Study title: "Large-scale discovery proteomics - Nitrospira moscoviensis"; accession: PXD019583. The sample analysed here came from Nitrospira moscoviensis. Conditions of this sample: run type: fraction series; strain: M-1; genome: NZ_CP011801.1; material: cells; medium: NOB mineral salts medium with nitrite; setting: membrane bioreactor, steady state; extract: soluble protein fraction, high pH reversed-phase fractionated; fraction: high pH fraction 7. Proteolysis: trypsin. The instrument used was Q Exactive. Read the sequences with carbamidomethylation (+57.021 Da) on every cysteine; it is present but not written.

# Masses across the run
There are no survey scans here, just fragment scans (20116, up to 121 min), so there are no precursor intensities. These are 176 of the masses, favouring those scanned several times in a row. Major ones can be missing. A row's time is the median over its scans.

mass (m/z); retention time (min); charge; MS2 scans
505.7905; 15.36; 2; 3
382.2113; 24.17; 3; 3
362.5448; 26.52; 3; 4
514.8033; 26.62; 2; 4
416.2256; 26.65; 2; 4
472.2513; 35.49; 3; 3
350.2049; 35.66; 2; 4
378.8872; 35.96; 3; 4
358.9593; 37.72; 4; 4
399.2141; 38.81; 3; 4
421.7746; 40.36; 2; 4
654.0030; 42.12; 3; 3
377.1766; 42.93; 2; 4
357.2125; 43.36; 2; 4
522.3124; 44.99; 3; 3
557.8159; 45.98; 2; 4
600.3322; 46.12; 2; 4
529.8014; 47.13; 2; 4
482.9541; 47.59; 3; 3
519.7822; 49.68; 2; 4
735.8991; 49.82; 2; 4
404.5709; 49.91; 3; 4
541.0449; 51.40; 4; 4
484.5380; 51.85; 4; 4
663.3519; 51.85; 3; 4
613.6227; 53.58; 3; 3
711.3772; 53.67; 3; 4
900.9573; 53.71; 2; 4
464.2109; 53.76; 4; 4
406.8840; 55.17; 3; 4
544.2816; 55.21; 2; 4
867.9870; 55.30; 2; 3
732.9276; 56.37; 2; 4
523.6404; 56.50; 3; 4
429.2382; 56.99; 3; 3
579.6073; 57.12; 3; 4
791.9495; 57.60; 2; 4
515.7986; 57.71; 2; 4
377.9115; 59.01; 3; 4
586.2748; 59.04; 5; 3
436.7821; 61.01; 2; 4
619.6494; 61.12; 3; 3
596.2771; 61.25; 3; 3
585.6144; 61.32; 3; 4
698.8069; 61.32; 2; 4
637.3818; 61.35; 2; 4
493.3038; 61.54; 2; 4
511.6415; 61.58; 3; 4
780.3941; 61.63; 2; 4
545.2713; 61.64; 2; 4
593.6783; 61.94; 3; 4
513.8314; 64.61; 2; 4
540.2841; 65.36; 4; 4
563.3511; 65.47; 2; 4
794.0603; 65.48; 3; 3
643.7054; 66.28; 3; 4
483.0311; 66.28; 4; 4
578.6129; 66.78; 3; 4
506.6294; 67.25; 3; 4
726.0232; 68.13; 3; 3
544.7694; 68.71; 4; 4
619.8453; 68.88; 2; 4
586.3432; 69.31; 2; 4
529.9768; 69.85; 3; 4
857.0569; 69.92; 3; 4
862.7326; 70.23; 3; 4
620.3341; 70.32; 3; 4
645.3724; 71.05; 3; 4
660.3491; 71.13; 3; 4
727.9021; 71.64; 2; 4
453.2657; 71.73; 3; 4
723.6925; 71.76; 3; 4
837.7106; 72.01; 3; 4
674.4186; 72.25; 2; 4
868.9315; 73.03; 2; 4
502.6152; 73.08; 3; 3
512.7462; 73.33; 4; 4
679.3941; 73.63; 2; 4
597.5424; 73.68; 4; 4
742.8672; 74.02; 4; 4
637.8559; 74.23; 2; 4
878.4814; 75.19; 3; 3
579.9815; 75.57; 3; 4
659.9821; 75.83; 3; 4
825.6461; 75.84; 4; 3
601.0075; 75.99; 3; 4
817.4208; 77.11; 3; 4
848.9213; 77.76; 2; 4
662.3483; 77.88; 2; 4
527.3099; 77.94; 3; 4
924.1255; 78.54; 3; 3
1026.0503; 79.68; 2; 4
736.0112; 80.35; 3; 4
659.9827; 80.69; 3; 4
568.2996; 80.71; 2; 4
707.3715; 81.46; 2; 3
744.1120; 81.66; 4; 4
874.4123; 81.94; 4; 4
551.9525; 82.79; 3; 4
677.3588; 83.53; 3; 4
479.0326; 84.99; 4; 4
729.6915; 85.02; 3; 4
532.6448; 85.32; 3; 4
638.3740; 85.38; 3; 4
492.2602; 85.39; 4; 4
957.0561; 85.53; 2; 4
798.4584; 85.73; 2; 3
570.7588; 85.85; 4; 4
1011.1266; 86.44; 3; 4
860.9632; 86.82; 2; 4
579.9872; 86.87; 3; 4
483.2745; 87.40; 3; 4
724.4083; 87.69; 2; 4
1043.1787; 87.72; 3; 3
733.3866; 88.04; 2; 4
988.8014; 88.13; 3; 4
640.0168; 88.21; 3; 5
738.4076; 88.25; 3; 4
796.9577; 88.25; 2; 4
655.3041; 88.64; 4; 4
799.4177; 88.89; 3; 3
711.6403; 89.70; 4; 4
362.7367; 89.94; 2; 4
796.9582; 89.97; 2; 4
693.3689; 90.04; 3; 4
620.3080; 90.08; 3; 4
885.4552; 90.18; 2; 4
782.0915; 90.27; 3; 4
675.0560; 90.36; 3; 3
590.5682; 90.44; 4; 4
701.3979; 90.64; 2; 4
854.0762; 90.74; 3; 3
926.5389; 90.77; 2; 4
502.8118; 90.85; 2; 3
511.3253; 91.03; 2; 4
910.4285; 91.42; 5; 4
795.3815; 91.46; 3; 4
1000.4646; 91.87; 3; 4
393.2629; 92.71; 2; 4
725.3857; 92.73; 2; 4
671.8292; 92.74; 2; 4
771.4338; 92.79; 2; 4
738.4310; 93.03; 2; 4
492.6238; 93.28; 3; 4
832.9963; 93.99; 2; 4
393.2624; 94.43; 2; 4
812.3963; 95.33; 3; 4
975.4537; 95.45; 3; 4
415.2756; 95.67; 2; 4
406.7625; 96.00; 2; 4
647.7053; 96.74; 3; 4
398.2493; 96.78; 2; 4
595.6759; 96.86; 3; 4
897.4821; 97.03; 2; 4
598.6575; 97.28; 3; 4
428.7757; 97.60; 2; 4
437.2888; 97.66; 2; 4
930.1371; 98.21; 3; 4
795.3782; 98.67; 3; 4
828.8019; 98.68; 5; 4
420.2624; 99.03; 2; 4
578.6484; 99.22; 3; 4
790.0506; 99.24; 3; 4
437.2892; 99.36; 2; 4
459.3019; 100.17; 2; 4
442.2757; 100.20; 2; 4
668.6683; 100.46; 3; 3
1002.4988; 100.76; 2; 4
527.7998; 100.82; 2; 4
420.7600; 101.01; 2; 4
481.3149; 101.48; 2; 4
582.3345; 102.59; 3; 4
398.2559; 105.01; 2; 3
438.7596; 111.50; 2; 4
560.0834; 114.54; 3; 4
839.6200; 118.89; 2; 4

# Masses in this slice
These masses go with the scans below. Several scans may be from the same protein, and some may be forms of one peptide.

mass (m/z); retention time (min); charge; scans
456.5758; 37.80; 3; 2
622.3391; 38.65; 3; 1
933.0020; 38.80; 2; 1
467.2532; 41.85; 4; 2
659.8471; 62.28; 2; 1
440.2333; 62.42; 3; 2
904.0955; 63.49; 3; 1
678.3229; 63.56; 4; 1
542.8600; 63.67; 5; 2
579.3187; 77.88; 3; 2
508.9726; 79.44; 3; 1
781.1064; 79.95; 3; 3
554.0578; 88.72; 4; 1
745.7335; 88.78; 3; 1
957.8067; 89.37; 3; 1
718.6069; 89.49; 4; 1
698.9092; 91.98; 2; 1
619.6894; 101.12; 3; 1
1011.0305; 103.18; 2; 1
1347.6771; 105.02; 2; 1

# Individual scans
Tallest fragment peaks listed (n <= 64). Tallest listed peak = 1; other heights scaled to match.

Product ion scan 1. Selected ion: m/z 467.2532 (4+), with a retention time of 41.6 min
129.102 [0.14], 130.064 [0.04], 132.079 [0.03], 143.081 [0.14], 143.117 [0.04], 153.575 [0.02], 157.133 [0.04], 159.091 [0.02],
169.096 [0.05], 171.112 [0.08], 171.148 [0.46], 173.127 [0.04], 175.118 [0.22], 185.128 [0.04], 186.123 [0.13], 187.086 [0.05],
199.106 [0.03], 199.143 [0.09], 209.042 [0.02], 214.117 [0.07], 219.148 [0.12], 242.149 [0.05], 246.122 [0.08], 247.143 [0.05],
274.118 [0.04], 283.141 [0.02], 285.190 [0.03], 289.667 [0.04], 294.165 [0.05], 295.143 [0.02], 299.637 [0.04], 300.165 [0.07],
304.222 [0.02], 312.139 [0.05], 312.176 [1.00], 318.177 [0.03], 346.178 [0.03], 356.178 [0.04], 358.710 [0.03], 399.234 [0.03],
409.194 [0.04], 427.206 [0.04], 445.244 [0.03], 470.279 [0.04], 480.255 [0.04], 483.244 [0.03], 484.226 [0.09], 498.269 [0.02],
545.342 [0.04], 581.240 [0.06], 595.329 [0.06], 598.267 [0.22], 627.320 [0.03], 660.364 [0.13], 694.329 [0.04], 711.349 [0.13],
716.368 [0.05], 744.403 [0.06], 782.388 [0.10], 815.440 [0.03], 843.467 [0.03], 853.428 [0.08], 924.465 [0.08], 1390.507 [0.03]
Proposed peptide: VVGKNPTFVAAALNGN(deam)HR
Estimated probability: 99%
From: Cyanate hydratase (cynS, A0A0K2GAS4)
Peaks accounted for: y_2+ 312.176, a_2+ 171.148, y_1+ 175.118, y_5+ 598.267, AA internal 143.081, y_6+ 711.349, GK internal 186.123, FV-CO internal 219.148, y_7+ 782.388, b_2+ 199.143, y_4+ 484.226, VA internal 171.112, y_9+ 924.465, y_8+ 853.428, GKN internal 300.165, AAA internal 214.117, y_5-NH3+ 581.240, FV internal 247.143, y_2-H2O+ 294.165, VAA internal 242.149, y_6++ 356.178, y_5++ 299.637, b_6-NH3++ 289.667, VA-CO internal 143.117, AL-CO internal 157.133, y_6-NH3+ 694.329, y_3-H2O+ 409.194, y_3+ 427.206, AL internal 185.128, PTF internal 346.178, b_8+ 843.467, y_12-H2O++ 627.320, VGKN internal 399.234, FVA internal 318.177, PTFV internal 445.244, PT internal 199.106, VGK internal 285.190

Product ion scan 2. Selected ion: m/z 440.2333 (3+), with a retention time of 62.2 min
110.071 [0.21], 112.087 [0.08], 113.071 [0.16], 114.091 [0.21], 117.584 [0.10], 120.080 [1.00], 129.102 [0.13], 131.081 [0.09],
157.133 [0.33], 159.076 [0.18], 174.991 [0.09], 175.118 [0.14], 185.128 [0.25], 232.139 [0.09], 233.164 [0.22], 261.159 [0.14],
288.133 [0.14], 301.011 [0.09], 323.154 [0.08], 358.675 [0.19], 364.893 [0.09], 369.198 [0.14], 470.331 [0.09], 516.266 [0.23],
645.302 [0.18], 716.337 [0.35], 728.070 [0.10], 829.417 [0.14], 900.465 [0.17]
Proposed peptide: GTFLALAEFHGR
Estimated probability: 99%
From: N-(5'-phosphoribosyl)anthranilate isomerase (trpF, A0A0K2GCN3)
Peaks accounted for: Imm-F 120.080, y_6+ 716.337, LA-CO internal 157.133, LA internal 185.128, y_4+ 516.266, FL-CO internal 233.164, Imm-H 110.071, y_6++ 358.675, b_2+ 159.076, y_5+ 645.302, y_8+ 900.465, FL internal 261.159, y_7+ 829.417, b_3-H2O+ 288.133, y_3+ 369.198, y_1+ 175.118, y_2+ 232.139, a_2+ 131.081, y_5++ 323.154, Imm-R-NH3 112.087

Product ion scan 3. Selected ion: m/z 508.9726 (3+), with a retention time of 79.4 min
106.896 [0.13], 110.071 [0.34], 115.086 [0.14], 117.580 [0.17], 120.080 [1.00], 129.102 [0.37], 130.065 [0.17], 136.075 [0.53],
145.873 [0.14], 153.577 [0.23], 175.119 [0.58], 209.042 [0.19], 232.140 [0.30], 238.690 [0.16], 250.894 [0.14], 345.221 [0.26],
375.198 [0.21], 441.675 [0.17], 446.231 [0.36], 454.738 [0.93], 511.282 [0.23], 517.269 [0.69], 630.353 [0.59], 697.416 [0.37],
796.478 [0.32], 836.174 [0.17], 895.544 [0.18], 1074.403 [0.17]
Proposed peptide: KLVGLADVVIAAAER
Estimated probability: 99%
From: Type 2 DNA topoisomerase 6 subunit A (top6A, A0A0K2GCU4)
Peaks accounted for: y_5+ 517.269, y_6+ 630.353, y_1+ 175.119, b_7+ 697.416, y_4+ 446.231, b_8+ 796.478, y_3+ 375.198, b_9+ 895.544

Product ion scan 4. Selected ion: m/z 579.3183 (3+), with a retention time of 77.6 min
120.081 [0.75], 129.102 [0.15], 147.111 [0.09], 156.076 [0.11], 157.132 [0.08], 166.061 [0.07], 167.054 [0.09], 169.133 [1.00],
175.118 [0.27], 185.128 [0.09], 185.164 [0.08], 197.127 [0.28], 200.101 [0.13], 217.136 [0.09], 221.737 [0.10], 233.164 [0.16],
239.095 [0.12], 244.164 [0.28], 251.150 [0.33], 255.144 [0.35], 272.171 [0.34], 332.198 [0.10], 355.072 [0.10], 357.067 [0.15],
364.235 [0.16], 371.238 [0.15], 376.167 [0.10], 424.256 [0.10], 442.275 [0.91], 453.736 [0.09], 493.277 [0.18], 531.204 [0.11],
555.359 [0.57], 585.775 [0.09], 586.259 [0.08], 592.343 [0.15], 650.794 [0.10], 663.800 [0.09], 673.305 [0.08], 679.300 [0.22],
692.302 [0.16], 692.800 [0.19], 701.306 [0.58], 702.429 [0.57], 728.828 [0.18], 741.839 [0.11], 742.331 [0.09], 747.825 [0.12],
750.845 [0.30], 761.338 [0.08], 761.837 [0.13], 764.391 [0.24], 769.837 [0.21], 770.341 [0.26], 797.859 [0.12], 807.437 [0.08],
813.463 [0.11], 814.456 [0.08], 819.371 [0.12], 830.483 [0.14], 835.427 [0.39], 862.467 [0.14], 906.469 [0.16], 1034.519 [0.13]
Proposed peptide: LHLEVGDAAQFIAVPR
Estimated probability: 99%
From: Putative Acriflavine resistance protein A (NITMOv2_2411, A0A0K2GCZ0)
Peaks accounted for: VP-CO internal 169.133, y_4+ 442.275, Imm-F 120.081, y_5+ 555.359, y_6+ 702.429, b_8+ 835.427, y_2-NH3+ 255.144, y_2+ 272.171, b_2+ 251.150, VP internal 197.127, y_1+ 175.118, b_7+ 764.391, b_4+ 493.277, b_9+ 906.469, b_3+ 364.235, b_5+ 592.343, y_3+ 371.238, y_7+ 830.483, AQ internal 200.101, b_10+ 1034.519, y_7-NH3+ 813.463, FIA internal 332.198, b_9++ 453.736, IA internal 185.128, IA-CO internal 157.132, a_8+ 807.437

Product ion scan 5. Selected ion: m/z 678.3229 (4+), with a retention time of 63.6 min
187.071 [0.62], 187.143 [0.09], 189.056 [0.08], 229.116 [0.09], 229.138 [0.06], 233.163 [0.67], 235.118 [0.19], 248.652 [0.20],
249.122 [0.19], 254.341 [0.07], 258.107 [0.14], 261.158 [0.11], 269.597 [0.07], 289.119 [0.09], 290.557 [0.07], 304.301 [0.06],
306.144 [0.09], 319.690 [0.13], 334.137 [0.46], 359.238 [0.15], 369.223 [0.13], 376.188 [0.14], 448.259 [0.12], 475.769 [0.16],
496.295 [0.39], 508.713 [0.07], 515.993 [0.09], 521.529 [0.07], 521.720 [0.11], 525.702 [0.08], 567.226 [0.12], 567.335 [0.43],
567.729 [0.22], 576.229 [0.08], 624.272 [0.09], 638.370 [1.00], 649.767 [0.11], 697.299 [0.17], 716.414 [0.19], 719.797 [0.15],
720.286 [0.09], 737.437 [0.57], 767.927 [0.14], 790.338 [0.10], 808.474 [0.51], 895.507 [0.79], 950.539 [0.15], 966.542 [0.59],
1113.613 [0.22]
Proposed peptide: GEFIDSPHTHGTGCTFASAVAAHLAR
Estimated probability: 90%
From: hydroxymethylpyrimidine kinase (thiD, A0A0K2G988)
Peaks accounted for: y_6+ 638.370, y_9+ 895.507, FI-CO internal 233.163, b_2+ 187.071, y_10+ 966.542, y_7+ 737.437, y_8+ 808.474, b_3+ 334.137, y_5+ 567.335, y_4+ 496.295, y_11+ 1113.613, y_4++ 248.652, PH internal 235.118, TF internal 249.122, y_3+ 359.238, FID internal 376.188, y_6++ 319.690, y_7++ 369.223, y_9++ 448.259, FI internal 261.158, b_15-H2O++ 790.338, ID internal 229.116, a_3+ 306.144

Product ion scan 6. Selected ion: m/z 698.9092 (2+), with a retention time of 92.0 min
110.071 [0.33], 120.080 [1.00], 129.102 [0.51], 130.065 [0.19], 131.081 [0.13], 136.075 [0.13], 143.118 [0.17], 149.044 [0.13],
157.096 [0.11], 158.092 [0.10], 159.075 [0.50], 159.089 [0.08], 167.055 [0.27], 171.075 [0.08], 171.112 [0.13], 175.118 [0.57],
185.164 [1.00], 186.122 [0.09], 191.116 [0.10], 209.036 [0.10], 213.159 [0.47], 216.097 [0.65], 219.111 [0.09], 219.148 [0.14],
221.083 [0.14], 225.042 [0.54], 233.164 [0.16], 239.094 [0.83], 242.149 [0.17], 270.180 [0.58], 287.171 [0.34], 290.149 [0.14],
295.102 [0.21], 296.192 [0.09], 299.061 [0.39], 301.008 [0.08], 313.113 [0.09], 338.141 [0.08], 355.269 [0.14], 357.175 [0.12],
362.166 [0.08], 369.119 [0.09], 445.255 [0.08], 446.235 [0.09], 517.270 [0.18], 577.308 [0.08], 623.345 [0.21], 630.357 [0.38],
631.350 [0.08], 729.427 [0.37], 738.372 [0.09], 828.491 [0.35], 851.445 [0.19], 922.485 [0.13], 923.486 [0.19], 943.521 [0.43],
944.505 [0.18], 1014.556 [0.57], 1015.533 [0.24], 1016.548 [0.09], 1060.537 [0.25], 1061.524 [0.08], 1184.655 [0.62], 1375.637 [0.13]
Against scan 3, this peptide measures about 128.09 Da lighter. Recurring here: that scan's y_1+, y_4+, y_5+ and y_6+.
Proposed peptide: LVGLADVVIAAAER
Estimated probability: 99%
From: Type 2 DNA topoisomerase 6 subunit A (top6A, A0A0K2GCU4)
Peaks accounted for: a_2+ 185.164, y_12+ 1184.655, b_3+ 270.180, y_10+ 1014.556, y_1+ 175.118, b_2+ 213.159, y_9+ 943.521, y_6+ 630.357, y_7+ 729.427, y_8+ 828.491, y_5+ 517.270, GLA internal 242.149, GLAD internal 357.175, y_1-NH3+ 158.092, y_4+ 446.235

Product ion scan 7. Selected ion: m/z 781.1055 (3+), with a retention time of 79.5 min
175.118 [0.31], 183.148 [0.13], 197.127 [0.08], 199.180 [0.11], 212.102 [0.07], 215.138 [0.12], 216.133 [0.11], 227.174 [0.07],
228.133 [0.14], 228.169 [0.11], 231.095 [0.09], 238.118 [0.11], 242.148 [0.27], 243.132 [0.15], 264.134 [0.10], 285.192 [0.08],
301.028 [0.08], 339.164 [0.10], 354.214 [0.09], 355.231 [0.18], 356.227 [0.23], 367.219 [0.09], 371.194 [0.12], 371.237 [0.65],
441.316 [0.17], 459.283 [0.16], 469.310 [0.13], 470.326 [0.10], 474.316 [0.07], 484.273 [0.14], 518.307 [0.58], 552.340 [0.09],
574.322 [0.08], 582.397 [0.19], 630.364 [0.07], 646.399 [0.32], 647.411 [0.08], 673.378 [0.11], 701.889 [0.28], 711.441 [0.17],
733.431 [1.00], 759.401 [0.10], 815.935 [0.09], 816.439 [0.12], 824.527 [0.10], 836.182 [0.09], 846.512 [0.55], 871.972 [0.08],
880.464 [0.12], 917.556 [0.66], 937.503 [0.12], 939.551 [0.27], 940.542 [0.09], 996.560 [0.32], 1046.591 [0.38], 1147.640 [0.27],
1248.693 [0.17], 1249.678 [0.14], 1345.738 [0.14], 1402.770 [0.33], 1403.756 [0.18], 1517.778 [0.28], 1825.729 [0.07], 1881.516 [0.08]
Proposed peptide: KVGALLELDGPTTEALSKFPVR
Estimated probability: 99%
From: Cyanate hydratase (cynS, A0A0K2GAS4)
Peaks accounted for: y_6+ 733.431, y_8+ 917.556, y_3+ 371.237, y_4+ 518.307, y_7+ 846.512, y_9+ 1046.591, y_13+ 1402.770, y_5+ 646.399, b_10+ 996.560, y_1+ 175.118, y_14+ 1517.778, y_13++ 701.889, b_9+ 939.551, y_10+ 1147.640, GAL internal 242.148, b_4+ 356.227, b_6+ 582.397, GALL internal 355.231, b_7+ 711.441, a_5+ 441.316, y_11+ 1248.693, y_8++ 459.283, LE internal 243.132, y_12+ 1345.738, VGA internal 228.133, b_5+ 469.310, y_16++ 880.464, LE-CO internal 215.138, y_15++ 13C 816.439, b_2+ 228.169, y_12++ 673.378, SK internal 216.133, LL-CO internal 199.180, y_14++ 759.401, b_8+ 824.527, TE internal 231.095, y_6++ 367.219, y_15++ 815.935, y_3-NH3+ 354.214, b_3+ 285.192, PV internal 197.127, y_10++ 574.322, LL internal 227.174

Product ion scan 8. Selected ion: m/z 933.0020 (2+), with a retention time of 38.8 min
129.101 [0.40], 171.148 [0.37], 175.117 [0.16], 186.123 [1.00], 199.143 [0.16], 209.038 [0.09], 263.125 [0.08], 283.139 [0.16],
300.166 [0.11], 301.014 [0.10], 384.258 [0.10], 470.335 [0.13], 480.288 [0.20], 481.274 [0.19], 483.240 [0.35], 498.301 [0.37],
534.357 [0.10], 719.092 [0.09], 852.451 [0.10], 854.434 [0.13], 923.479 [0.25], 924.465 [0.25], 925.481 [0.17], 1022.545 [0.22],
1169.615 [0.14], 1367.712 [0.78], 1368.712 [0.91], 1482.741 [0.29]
Compared with scan 1, the neutral mass is about 0.99 Da lighter. The peaks in common include that scan's b_2+ and y_1+. Shifted by that mass: that scan's y_4+ to 483.240, y_9+ to 923.479.
Proposed peptide: VVGKNPTFVAAALNGNHR
Estimated probability: 90%
From: Cyanate hydratase (cynS, A0A0K2GAS4)
Peaks accounted for: GK internal 186.123, y_13+ 13C 1368.712, y_13+ 1367.712, a_2+ 171.148, b_5+ 498.301, y_4+ 483.240, y_9+ 923.479, y_10+ 1022.545, b_5-H2O+ 480.288, b_5-NH3+ 481.274, b_2+ 199.143, y_1+ 175.117, y_11+ 1169.615, GKN internal 300.166, b_4+ 384.258

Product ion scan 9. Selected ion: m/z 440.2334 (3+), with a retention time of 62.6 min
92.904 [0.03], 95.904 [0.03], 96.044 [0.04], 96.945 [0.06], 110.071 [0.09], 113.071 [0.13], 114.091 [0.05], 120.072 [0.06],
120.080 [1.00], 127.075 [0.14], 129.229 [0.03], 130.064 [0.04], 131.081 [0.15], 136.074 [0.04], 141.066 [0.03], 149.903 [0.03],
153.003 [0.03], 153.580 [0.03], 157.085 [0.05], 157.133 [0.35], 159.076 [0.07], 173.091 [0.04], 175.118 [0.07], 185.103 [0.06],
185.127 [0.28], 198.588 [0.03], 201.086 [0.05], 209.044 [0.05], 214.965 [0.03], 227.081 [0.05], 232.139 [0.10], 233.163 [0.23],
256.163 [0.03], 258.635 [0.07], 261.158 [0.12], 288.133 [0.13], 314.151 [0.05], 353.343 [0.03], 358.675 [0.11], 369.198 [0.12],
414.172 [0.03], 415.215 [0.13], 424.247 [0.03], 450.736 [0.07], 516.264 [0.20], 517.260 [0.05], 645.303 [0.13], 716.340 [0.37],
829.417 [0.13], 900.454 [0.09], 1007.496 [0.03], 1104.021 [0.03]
Same precursor as scan 2 and at about the same time. Recurring here: scan 2's y_2+, y_3+, y_4+, y_5+, y_6+, y_6++, y_7+ and y_8+.
Proposed peptide: GTFLALAEFHGR
Estimated probability: 99%
From: N-(5'-phosphoribosyl)anthranilate isomerase (trpF, A0A0K2GCN3)
Peaks accounted for: Imm-F 120.080, y_6+ 716.340, LA-CO internal 157.133, LA internal 185.127, FL-CO internal 233.163, y_4+ 516.264, a_2+ 131.081, b_3-H2O+ 288.133, y_7++ 415.215, y_5+ 645.303, y_7+ 829.417, FL internal 261.158, y_3+ 369.198, y_6++ 358.675, y_2+ 232.139, y_8+ 900.454, Imm-H 110.071, y_8++ 450.736, y_1+ 175.118, b_2+ 159.076, y_4++ 258.635, y_3++ 185.103, y_5-H2O++ 314.151, AE internal 201.086, AE-CO internal 173.091, b_2-H2O+ 141.066, ALA internal 256.163, EFH internal 414.172

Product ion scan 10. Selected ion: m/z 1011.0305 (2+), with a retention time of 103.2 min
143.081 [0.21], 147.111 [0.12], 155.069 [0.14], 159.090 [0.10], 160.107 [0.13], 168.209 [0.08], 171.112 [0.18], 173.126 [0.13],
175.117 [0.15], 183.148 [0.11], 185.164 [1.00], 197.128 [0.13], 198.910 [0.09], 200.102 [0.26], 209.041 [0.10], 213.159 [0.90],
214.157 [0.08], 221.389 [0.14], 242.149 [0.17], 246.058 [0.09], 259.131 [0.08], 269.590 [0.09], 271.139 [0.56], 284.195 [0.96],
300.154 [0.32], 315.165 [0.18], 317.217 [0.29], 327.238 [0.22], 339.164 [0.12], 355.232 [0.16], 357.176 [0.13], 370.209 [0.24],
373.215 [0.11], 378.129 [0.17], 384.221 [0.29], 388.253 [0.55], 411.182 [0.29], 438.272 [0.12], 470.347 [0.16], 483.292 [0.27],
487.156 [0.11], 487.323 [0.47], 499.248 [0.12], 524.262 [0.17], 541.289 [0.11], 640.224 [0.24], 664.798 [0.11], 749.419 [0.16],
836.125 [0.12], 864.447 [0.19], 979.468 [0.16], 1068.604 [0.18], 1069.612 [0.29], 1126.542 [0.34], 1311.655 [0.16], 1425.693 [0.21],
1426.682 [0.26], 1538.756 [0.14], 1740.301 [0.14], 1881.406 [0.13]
Proposed peptide: IVAAQIDAIFDDFDVAAVK
Estimated probability: 99%
From: hydroxymethylpyrimidine kinase (thiD, A0A0K2G988)
Peaks accounted for: a_2+ 185.164, b_3+ 284.195, b_2+ 213.159, AAQ internal 271.139, y_4+ 388.253, y_5+ 487.323, y_10+ 1126.542, IDA internal 300.154, y_3+ 317.217, AAQI internal 384.221, b_5+ 483.292, AQ internal 200.102, VAAQ internal 370.209, a_4+ 327.238, AA internal 143.081, y_13+ 1425.693, y_8+ 864.447, VA internal 171.112, QI internal 242.149, FDD internal 378.129, y_9+ 979.468, y_7+ 749.419, b_4+ 355.232, y_14+ 1538.756, QID internal 357.176, y_1+ 147.111

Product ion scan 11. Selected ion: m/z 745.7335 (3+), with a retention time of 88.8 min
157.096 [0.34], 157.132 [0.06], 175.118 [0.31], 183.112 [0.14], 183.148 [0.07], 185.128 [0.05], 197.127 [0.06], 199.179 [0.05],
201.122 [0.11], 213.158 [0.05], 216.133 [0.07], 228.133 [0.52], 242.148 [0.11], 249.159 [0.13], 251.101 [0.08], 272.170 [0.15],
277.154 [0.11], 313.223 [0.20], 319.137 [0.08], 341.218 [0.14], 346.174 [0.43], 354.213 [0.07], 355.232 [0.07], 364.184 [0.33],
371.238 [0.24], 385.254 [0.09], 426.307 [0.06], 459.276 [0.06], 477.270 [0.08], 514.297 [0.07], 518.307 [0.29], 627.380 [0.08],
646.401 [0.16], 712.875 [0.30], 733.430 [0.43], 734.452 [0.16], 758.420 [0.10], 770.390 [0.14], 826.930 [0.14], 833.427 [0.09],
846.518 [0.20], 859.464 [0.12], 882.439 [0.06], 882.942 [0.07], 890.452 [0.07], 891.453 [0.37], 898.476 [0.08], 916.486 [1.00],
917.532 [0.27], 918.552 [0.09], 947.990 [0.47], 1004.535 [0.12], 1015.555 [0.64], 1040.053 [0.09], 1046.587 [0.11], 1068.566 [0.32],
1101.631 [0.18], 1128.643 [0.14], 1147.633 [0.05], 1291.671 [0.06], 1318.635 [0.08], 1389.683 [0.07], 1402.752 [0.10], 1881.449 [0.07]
Against scan 7, this peptide measures about 106.12 Da lighter. Shared peaks include that scan's y_4+, y_5+, y_6+, y_7+, y_8++, y_9+, y_10+ and y_13+. Moved by the same mass: that scan's b_9+ to 833.427 (b_8+ here), b_10+ to 890.452 (b_9+ here).
Proposed peptide: VGALLELDGPTTEALSKFPVR + a sodium ion in place of a proton (+21.982 Da) (site open)
Estimated probability: 90%
From: Cyanate hydratase (cynS, A0A0K2GAS4)
Peaks accounted for: b_3+ 228.133, y_17++ 947.990, y_6+ 733.430, y_16++ 891.453, b_2+ 157.096, y_20++ 1068.566, y_1+ 175.118, y_4+ 518.307, y_3+ 371.238, y_7+ 846.518, a_4+ 313.223, y_5+ 646.401, LS-H2O internal 183.112, y_14++ 770.390, y_15++ 826.930, b_4+ 341.218, y_18++ 1004.535, GAL internal 242.148, LS internal 201.122, y_9+ 1046.587, y_13+ 1402.752, b_8+ 833.427, y_19++ 1040.053, b_13+ 1318.635, LD(na) internal 251.101, b_9+ 890.452, y_3-NH3+ 354.213, y_16-NH3++ 882.942, GALL internal 355.232, b_14+ 1389.683, SK internal 216.133, PV internal 197.127, AL-CO internal 157.132, y_8++ 459.276, y_16-H2O++ 882.439, AL internal 185.128, y_10+ 1147.633

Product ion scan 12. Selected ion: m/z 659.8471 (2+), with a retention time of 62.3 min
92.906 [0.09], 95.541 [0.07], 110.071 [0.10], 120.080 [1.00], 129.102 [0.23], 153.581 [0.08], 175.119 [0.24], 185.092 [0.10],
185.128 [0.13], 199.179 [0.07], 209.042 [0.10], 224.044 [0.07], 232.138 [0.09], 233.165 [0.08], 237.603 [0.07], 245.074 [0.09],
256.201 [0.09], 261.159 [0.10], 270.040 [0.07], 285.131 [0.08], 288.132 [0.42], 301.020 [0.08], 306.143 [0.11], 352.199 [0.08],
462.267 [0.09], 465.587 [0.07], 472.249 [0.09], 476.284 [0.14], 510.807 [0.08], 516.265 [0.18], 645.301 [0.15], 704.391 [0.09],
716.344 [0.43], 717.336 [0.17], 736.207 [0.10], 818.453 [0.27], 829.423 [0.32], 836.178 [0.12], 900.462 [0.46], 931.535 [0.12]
Same neutral mass as scan 9, in a different charge state and at about the same time. Shared peaks include that scan's y_1+, y_2+, y_4+, y_5+, y_6+, y_7+ and y_8+.
Proposed peptide: GTFLALAEFHGR
Estimated probability: 99%
From: N-(5'-phosphoribosyl)anthranilate isomerase (trpF, A0A0K2GCN3)
Peaks accounted for: Imm-F 120.080, y_8+ 900.462, y_6+ 716.344, b_3-H2O+ 288.132, y_7+ 829.423, y_1+ 175.119, y_4+ 516.265, y_5+ 645.301, LA internal 185.128, b_3+ 306.143, Imm-H 110.071, FL internal 261.159, y_2+ 232.138, b_5-H2O+ 472.249, FH internal 285.131, FL-CO internal 233.165

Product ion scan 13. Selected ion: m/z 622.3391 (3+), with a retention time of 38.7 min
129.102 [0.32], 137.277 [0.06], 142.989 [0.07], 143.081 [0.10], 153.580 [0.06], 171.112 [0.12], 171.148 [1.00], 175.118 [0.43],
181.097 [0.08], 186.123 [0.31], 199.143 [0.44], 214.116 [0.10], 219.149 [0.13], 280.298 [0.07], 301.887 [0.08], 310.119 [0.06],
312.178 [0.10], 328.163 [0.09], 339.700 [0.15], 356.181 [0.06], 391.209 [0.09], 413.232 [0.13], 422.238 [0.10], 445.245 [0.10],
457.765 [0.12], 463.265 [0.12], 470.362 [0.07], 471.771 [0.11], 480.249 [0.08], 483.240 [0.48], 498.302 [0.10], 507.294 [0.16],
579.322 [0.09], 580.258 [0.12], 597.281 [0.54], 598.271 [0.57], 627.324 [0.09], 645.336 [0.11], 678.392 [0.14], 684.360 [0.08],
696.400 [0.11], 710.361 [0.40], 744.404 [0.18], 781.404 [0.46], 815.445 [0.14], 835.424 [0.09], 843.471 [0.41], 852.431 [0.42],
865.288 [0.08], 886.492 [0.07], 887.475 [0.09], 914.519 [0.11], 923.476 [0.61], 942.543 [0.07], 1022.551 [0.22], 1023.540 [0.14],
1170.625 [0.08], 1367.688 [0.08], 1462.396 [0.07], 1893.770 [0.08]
Same neutral mass as scan 8, in a different charge state and at about the same time. Shared peaks include scan 8's b_2+, b_5+, y_1+, y_4+, y_9+ and y_10+.
Proposed peptide: VVGKNPTFVAAALNGNHR
Estimated probability: 99%
From: Cyanate hydratase (cynS, A0A0K2GAS4)
Peaks accounted for: a_2+ 171.148, y_9+ 923.476, y_5+ 597.281, y_4+ 483.240, y_7+ 781.404, b_2+ 199.143, y_1+ 175.118, y_8+ 852.431, b_8+ 843.471, y_6+ 710.361, GK internal 186.123, y_10+ 1022.551, b_10++ 507.294, b_7-H2O++ 339.700, b_7-H2O+ 678.392, b_8-H2O++ 413.232, y_5-NH3+ 580.258, VA internal 171.112, b_9-NH3++ 463.265, b_7+ 696.400, b_9++ 471.771, b_8++ 422.238, AA internal 143.081, AAA internal 214.116, PTFV internal 445.245, b_5+ 498.302, y_2+ 312.178, y_8-NH3+ 835.424, y_12-NH3++ 627.324, y_7++ 391.209, y_13++ 684.360, b_9+ 942.543

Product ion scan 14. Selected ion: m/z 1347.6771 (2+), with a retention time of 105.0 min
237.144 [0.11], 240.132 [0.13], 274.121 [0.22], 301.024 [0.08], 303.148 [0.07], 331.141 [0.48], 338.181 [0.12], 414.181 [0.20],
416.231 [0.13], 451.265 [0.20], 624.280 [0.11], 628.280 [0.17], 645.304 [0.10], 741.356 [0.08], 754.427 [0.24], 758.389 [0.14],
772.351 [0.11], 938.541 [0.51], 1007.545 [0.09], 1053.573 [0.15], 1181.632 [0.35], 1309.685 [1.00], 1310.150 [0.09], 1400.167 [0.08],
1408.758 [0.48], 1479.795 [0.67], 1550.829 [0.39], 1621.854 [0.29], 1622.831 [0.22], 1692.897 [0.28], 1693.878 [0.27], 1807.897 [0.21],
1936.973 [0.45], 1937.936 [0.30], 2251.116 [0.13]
Proposed peptide: ICGITNVEDAAAAVGAGADALGFVLYR
Estimated probability: 99%
From: N-(5'-phosphoribosyl)anthranilate isomerase (trpF, A0A0K2GCN3)
Peaks accounted for: y_13+ 1309.685, y_15+ 1479.795, y_8+ 938.541, b_3+ 331.141, y_14+ 1408.758, y_20+ 1936.973, y_16+ 1550.829, y_11+ 1181.632, y_17+ 1621.854, y_18+ 1692.897, y_6+ 754.427, b_2+ 274.121, y_3+ 451.265, y_9+ 1053.573, b_7+ 758.389, y_23+ 2251.116, y_2+ 338.181, b_7-NH3+ 741.356, a_3+ 303.148

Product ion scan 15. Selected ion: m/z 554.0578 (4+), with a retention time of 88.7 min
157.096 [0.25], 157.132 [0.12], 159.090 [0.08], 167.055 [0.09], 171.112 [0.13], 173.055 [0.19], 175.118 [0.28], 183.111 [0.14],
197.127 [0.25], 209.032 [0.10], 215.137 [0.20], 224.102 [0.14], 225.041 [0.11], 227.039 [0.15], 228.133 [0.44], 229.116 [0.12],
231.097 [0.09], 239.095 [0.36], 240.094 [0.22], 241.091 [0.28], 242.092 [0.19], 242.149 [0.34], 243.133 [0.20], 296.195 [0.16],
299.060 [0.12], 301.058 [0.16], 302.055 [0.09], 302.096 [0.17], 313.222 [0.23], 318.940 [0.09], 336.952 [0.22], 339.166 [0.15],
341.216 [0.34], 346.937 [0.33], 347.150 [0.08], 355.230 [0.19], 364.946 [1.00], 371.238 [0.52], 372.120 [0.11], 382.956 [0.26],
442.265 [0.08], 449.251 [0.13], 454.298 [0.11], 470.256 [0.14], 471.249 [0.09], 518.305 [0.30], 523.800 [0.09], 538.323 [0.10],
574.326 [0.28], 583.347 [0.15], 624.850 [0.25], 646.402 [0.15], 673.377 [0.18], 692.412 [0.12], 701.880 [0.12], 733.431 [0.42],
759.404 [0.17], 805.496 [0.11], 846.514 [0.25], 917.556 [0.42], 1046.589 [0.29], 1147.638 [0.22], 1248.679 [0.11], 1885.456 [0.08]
Compared with scan 11, this peptide measures about 21.98 Da lighter. The peaks in common include that scan's y_1+, y_3+, y_4+, y_5+, y_6+, y_7+, y_9+ and y_10+. Moved by the same mass, divided by the ion's charge: that scan's y_14++ to 759.404.
Proposed peptide: VGALLELDGPTTEALSKFPVR
Estimated probability: 99%
From: Cyanate hydratase (cynS, A0A0K2GAS4)
Peaks accounted for: y_3+ 371.238, b_3+ 228.133, y_6+ 733.431, y_8+ 917.556, GAL internal 242.149, b_4+ 341.216, y_4+ 518.305, y_9+ 1046.589, y_10++ 574.326, y_1+ 175.118, b_2+ 157.096, PV internal 197.127, y_7+ 846.514, y_11++ 624.850, a_4+ 313.222, y_10+ 1147.638, LE internal 243.133, LE-CO internal 215.137, GALL internal 355.230, DG internal 173.055, y_12++ 673.377, y_14++ 759.404, y_5+ 646.402, b_6+ 583.347, y_12+++ 449.251, LD internal 229.116, y_13++ 701.880, b_5+ 454.298, y_11+ 1248.679, y_9++ 523.800, TE internal 231.097

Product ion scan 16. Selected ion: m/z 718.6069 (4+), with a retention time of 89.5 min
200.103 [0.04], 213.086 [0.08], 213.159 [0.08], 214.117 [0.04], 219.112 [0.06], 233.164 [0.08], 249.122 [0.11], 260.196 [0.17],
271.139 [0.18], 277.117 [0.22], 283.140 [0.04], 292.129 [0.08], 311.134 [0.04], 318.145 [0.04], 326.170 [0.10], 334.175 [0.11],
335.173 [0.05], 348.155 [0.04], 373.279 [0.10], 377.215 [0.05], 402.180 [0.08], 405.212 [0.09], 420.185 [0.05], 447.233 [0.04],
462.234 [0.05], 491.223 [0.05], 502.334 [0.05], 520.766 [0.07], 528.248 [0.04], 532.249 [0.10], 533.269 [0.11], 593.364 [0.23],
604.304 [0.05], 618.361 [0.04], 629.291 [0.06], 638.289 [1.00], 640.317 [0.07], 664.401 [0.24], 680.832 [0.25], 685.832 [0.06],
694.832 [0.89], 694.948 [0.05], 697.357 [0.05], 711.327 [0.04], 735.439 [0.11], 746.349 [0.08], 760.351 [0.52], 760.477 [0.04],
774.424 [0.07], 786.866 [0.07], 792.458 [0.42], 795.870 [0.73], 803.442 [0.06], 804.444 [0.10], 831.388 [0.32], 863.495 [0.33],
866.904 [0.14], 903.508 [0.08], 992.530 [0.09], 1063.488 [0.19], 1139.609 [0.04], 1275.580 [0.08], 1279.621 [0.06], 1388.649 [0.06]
Proposed peptide: VIVHTSHCEPDIMAAAFEAGAAGYLIK
Estimated probability: 99%
From: Response regulatory domain-containing protein (NITMOv2_4039, A0A0K2GHJ5)
Peaks accounted for: b_11++ 638.289, b_12++ 694.832, b_14++ 795.870, b_13++ 760.351, y_8+ 792.458, y_9+ 863.495, b_15++ 831.388, y_6+ 664.401, y_5+ 593.364, FE internal 277.117, b_9+ 1063.488, AGAA internal 271.139, y_2+ 260.196, b_16++ 866.904, FE-CO internal 249.122, y_7+ 735.439, GYL internal 334.175, b_9++ 532.249, y_3+ 373.279, PDI internal 326.170, y_10+ 992.530, AGYL internal 405.212, b_2+ 213.159, AGY internal 292.129, b_11+ 1275.580, PD internal 213.086, b_14-H2O++ 786.866, b_7+ 774.424, b_11-H2O++ 629.291, AF internal 219.112, b_12-H2O++ 685.832, b_12+ 1388.649, AFE internal 348.155, PDIMA internal 528.248, AGA internal 200.103, AAA internal 214.117, y_11+ 1139.609

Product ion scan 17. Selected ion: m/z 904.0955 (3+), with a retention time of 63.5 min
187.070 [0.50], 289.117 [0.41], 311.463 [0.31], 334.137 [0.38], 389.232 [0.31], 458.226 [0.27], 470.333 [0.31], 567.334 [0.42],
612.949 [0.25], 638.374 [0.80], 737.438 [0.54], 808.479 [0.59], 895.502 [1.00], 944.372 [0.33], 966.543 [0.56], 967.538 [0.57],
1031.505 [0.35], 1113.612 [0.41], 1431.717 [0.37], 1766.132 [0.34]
Same neutral mass as scan 5, at another charge and at about the same time. Recurring here: that scan's b_3+, y_5+, y_6+, y_7+, y_8+, y_9+, y_10+ and y_11+.
Proposed peptide: GEFIDSPHTHGTGCTFASAVAAHLAR
Estimated probability: 90%
From: hydroxymethylpyrimidine kinase (thiD, A0A0K2G988)
Peaks accounted for: y_9+ 895.502, y_6+ 638.374, y_8+ 808.479, y_10+ 13C 967.538, y_10+ 966.543, y_7+ 737.438, b_2+ 187.070, y_5+ 567.334, y_11+ 1113.612, b_3+ 334.137, y_14+ 1431.717, y_20++ 1031.505

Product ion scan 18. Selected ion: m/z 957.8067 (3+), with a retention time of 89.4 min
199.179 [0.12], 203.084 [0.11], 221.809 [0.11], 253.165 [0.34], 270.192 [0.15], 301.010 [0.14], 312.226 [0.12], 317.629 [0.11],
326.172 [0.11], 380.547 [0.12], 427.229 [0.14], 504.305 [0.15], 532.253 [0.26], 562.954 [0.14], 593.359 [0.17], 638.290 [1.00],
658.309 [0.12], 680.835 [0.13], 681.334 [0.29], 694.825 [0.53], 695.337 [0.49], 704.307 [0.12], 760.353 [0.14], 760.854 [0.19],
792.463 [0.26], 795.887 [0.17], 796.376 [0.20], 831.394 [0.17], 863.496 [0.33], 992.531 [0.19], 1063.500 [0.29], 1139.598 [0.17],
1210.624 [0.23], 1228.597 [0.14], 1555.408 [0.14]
The same neutral mass as scan 16, in a different charge state and at about the same time. The peaks in common include scan 16's b_13++, b_14++, b_15++, y_5+, y_8+, y_9+, y_10+ and y_11+.
Proposed peptide: VIVHTSHCEPDIMAAAFEAGAAGYLIK
Estimated probability: 90%
From: Response regulatory domain-containing protein (NITMOv2_4039, A0A0K2GHJ5)
Peaks accounted for: b_11++ 638.290, b_12++ 694.825, y_9+ 863.496, b_9+ 1063.500, b_9++ 532.253, y_8+ 792.463, y_12+ 1210.624, b_13++ 13C 760.854, y_10+ 992.531, y_11+ 1139.598, b_14++ 795.887, y_5+ 593.359, b_15++ 831.394, b_13++ 760.353, b_3+ 312.226, MA internal 203.084, PDI internal 326.172

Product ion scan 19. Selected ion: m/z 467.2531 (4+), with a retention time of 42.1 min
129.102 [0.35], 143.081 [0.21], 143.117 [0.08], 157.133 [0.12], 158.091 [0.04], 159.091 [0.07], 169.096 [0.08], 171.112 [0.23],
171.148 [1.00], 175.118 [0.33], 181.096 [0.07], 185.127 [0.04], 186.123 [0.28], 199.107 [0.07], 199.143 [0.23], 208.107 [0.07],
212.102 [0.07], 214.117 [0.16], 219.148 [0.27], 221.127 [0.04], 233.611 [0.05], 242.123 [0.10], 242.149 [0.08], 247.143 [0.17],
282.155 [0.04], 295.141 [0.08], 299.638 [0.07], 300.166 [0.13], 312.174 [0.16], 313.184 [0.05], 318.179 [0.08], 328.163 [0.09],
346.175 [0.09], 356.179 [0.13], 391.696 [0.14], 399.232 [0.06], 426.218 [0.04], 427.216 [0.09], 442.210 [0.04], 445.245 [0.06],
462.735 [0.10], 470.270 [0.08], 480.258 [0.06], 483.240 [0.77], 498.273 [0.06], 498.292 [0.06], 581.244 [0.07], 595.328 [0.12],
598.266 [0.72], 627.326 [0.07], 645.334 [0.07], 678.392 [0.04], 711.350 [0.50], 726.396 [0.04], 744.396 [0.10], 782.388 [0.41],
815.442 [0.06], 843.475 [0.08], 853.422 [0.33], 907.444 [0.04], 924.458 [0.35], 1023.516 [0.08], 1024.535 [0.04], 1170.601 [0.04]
Same precursor as scan 1 and at about the same time. A modification may sit on another residue here, which would move the fragments between the two sites. The peaks in common include that scan's y_2+, y_5+, y_5++, y_6+, y_6++, y_7+, y_8+ and y_9+.
Proposed peptide: VVGKNPTFVAAALN(deam)GNHR
Estimated probability: 99%
From: Cyanate hydratase (cynS, A0A0K2GAS4)
Peaks accounted for: a_2+ 171.148, y_4+ 483.240, y_5+ 598.266, y_6+ 711.350, y_7+ 782.388, y_9+ 924.458, y_1+ 175.118, y_8+ 853.422, GK internal 186.123, FV-CO internal 219.148, b_2+ 199.143, VA internal 171.112, AA internal 143.081, FV internal 247.143, AAA internal 214.117, y_2+ 312.174, y_7++ 391.696, GKN internal 300.166, y_6++ 356.179, AL-CO internal 157.133, y_4++ 242.123, y_9++ 462.735, y_8++ 427.216, PTF-H2O internal 328.163, PTF internal 346.175, VA-CO internal 143.117, VAA internal 242.149, b_8+ 843.475, FVA internal 318.179, PT internal 199.107, PT-H2O internal 181.096, y_5-NH3+ 581.244, y_5++ 299.638, y_12-H2O++ 627.326, NP internal 212.102, VGKN internal 399.232, PTFV internal 445.245, y_4-NH3++ 233.611, VAAA internal 313.184, AL internal 185.127, b_7-H2O+ 678.392, y_1-NH3+ 158.091, y_3+ 426.218, y_11+ 1170.601

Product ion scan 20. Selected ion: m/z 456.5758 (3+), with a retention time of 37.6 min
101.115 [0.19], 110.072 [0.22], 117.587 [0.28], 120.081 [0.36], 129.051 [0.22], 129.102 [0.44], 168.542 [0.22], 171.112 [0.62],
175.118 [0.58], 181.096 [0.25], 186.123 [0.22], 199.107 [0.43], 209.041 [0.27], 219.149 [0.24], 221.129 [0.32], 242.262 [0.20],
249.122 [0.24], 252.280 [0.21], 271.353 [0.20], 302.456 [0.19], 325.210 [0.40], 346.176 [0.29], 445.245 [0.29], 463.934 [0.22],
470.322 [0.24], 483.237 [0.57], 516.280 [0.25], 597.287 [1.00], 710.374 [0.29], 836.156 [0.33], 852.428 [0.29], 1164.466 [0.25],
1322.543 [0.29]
Relative to scan 13, the neutral mass is about 497.29 Da lighter. The peaks in common include scan 13's y_1+, y_4+, y_5+, y_6+ and y_8+. Moved by the same mass: scan 13's b_7+ to 199.107 (b_2+ here), b_8+ to 346.176 (b_3+ here), b_9+ to 445.245 (b_4+ here).
Proposed peptide: PTFVAAALNGNHR
Estimated probability: 99%
From: Cyanate hydratase (cynS, A0A0K2GAS4)
Peaks accounted for: y_5+ 597.287, a_2+ 171.112, y_1+ 175.118, y_4+ 483.237, b_2+ 199.107, Imm-F 120.081, TF-CO internal 221.129, y_6+ 710.374, b_4+ 445.245, y_8+ 852.428, b_3+ 346.176, b_5+ 516.280, b_2-H2O+ 181.096, TF internal 249.122, Imm-H 110.072

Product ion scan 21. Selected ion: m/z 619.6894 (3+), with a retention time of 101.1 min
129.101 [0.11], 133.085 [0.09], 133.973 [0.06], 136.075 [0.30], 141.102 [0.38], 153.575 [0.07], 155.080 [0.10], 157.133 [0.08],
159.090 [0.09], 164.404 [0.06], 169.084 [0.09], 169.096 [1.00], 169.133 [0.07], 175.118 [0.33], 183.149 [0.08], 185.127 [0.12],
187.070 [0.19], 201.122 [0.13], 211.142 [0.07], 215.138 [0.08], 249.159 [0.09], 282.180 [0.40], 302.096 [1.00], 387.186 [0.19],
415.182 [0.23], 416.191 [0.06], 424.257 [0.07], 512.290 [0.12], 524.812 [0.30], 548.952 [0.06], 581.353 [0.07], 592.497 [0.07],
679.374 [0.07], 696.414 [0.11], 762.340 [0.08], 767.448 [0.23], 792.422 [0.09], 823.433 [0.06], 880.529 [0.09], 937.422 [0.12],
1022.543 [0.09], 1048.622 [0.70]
Proposed peptide: ADDLIPALPALAALSHLR
Estimated probability: 99%
From: Pyridoxal phosphate homeostasis protein (yggS, A0A0K2G7W8)
Peaks accounted for: b_3+ 302.096, PA internal 169.096, y_10+ 1048.622, IPA internal 282.180, PA-CO internal 141.102, y_1+ 175.118, y_10++ 524.812, y_7+ 767.448, b_4+ 415.182, a_4+ 387.186, b_2+ 187.070, LS internal 201.122, y_4+ 512.290, AL internal 185.127, y_6+ 696.414, y_8+ 880.529, IP-CO internal 183.149, AL-CO internal 157.133, y_11++ 581.353, IP internal 211.142

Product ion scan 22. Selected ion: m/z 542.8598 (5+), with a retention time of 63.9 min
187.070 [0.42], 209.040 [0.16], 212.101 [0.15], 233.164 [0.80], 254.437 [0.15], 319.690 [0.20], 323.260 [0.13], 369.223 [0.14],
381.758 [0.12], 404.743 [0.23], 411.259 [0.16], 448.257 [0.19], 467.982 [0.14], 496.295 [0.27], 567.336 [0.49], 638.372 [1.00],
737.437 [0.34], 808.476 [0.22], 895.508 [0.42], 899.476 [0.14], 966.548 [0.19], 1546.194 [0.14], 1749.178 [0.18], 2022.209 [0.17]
The same neutral mass as scan 5, in a different charge state and at about the same time. The peaks in common include scan 5's y_6+, y_6++, y_7+, y_7++, y_8+, y_9+, y_9++ and y_10+.
Proposed peptide: GEFIDSPHTHGTGCTFASAVAAHLAR
Estimated probability: 90%
From: hydroxymethylpyrimidine kinase (thiD, A0A0K2G988)
Peaks accounted for: y_6+ 638.372, y_5+ 567.336, y_9+ 895.508, b_2+ 187.070, y_7+ 737.437, y_4+ 496.295, y_8++ 404.743, y_8+ 808.476, y_6++ 319.690, y_10+ 966.548, y_9++ 448.257, y_7++ 369.223

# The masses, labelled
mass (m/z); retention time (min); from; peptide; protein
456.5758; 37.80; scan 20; PTFVAAALNGNHR; cynS
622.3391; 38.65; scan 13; VVGKNPTFVAAALNGNHR; cynS
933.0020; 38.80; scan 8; VVGKNPTFVAAALNGNHR; cynS
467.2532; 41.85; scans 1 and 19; VVGKNPTFVAAALN(deam)GNHR; cynS
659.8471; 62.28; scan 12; GTFLALAEFHGR; trpF
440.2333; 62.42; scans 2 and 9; GTFLALAEFHGR; trpF
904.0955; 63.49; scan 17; GEFIDSPHTHGTGCTFASAVAAHLAR; thiD
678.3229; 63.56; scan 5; GEFIDSPHTHGTGCTFASAVAAHLAR; thiD
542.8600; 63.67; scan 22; GEFIDSPHTHGTGCTFASAVAAHLAR; thiD
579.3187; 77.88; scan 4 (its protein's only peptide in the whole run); LHLEVGDAAQFIAVPR; Putative Acriflavine resistance protein A (A0A0K2GCZ0) (rests on one peptide)
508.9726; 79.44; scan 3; KLVGLADVVIAAAER; top6A
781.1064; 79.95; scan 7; KVGALLELDGPTTEALSKFPVR; cynS
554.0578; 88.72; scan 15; VGALLELDGPTTEALSKFPVR; cynS
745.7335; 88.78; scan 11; VGALLELDGPTTEALSKFPVR with a sodium ion in place of a proton (+21.982 Da) (unlocalised); cynS
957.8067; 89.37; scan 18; VIVHTSHCEPDIMAAAFEAGAAGYLIK; Response regulatory domain-containing protein (A0A0K2GHJ5)
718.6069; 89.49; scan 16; VIVHTSHCEPDIMAAAFEAGAAGYLIK; Response regulatory domain-containing protein (A0A0K2GHJ5)
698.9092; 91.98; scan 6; LVGLADVVIAAAER; top6A
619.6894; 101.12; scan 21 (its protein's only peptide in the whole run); ADDLIPALPALAALSHLR; yggS (rests on one peptide)
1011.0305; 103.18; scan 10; IVAAQIDAIFDDFDVAAVK; thiD
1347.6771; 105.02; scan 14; ICGITNVEDAAAAVGAGADALGFVLYR; trpF

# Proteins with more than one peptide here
- Scans 1, 7, 8, 11, 13, 15, 19 and 20: 4 peptides of Cyanate hydratase (cynS, A0A0K2GAS4). These scans cover residues 27-44 and 52-73 of its 146 residues.
- Scans 2, 9, 12 and 14: 2 peptides of N-(5'-phosphoribosyl)anthranilate isomerase (trpF, A0A0K2GCN3). These scans cover residues 8-34 and 110-121 of its 211 residues.
- Scans 3 and 6: 2 peptides of Type 2 DNA topoisomerase 6 subunit A (top6A, A0A0K2GCU4). These scans cover residues 14-28 of its 367 residues.
- Scans 5, 10, 17 and 22: 2 peptides of hydroxymethylpyrimidine kinase (thiD, A0A0K2G988). These scans cover residues 61-79 and 201-226 of its 266 residues.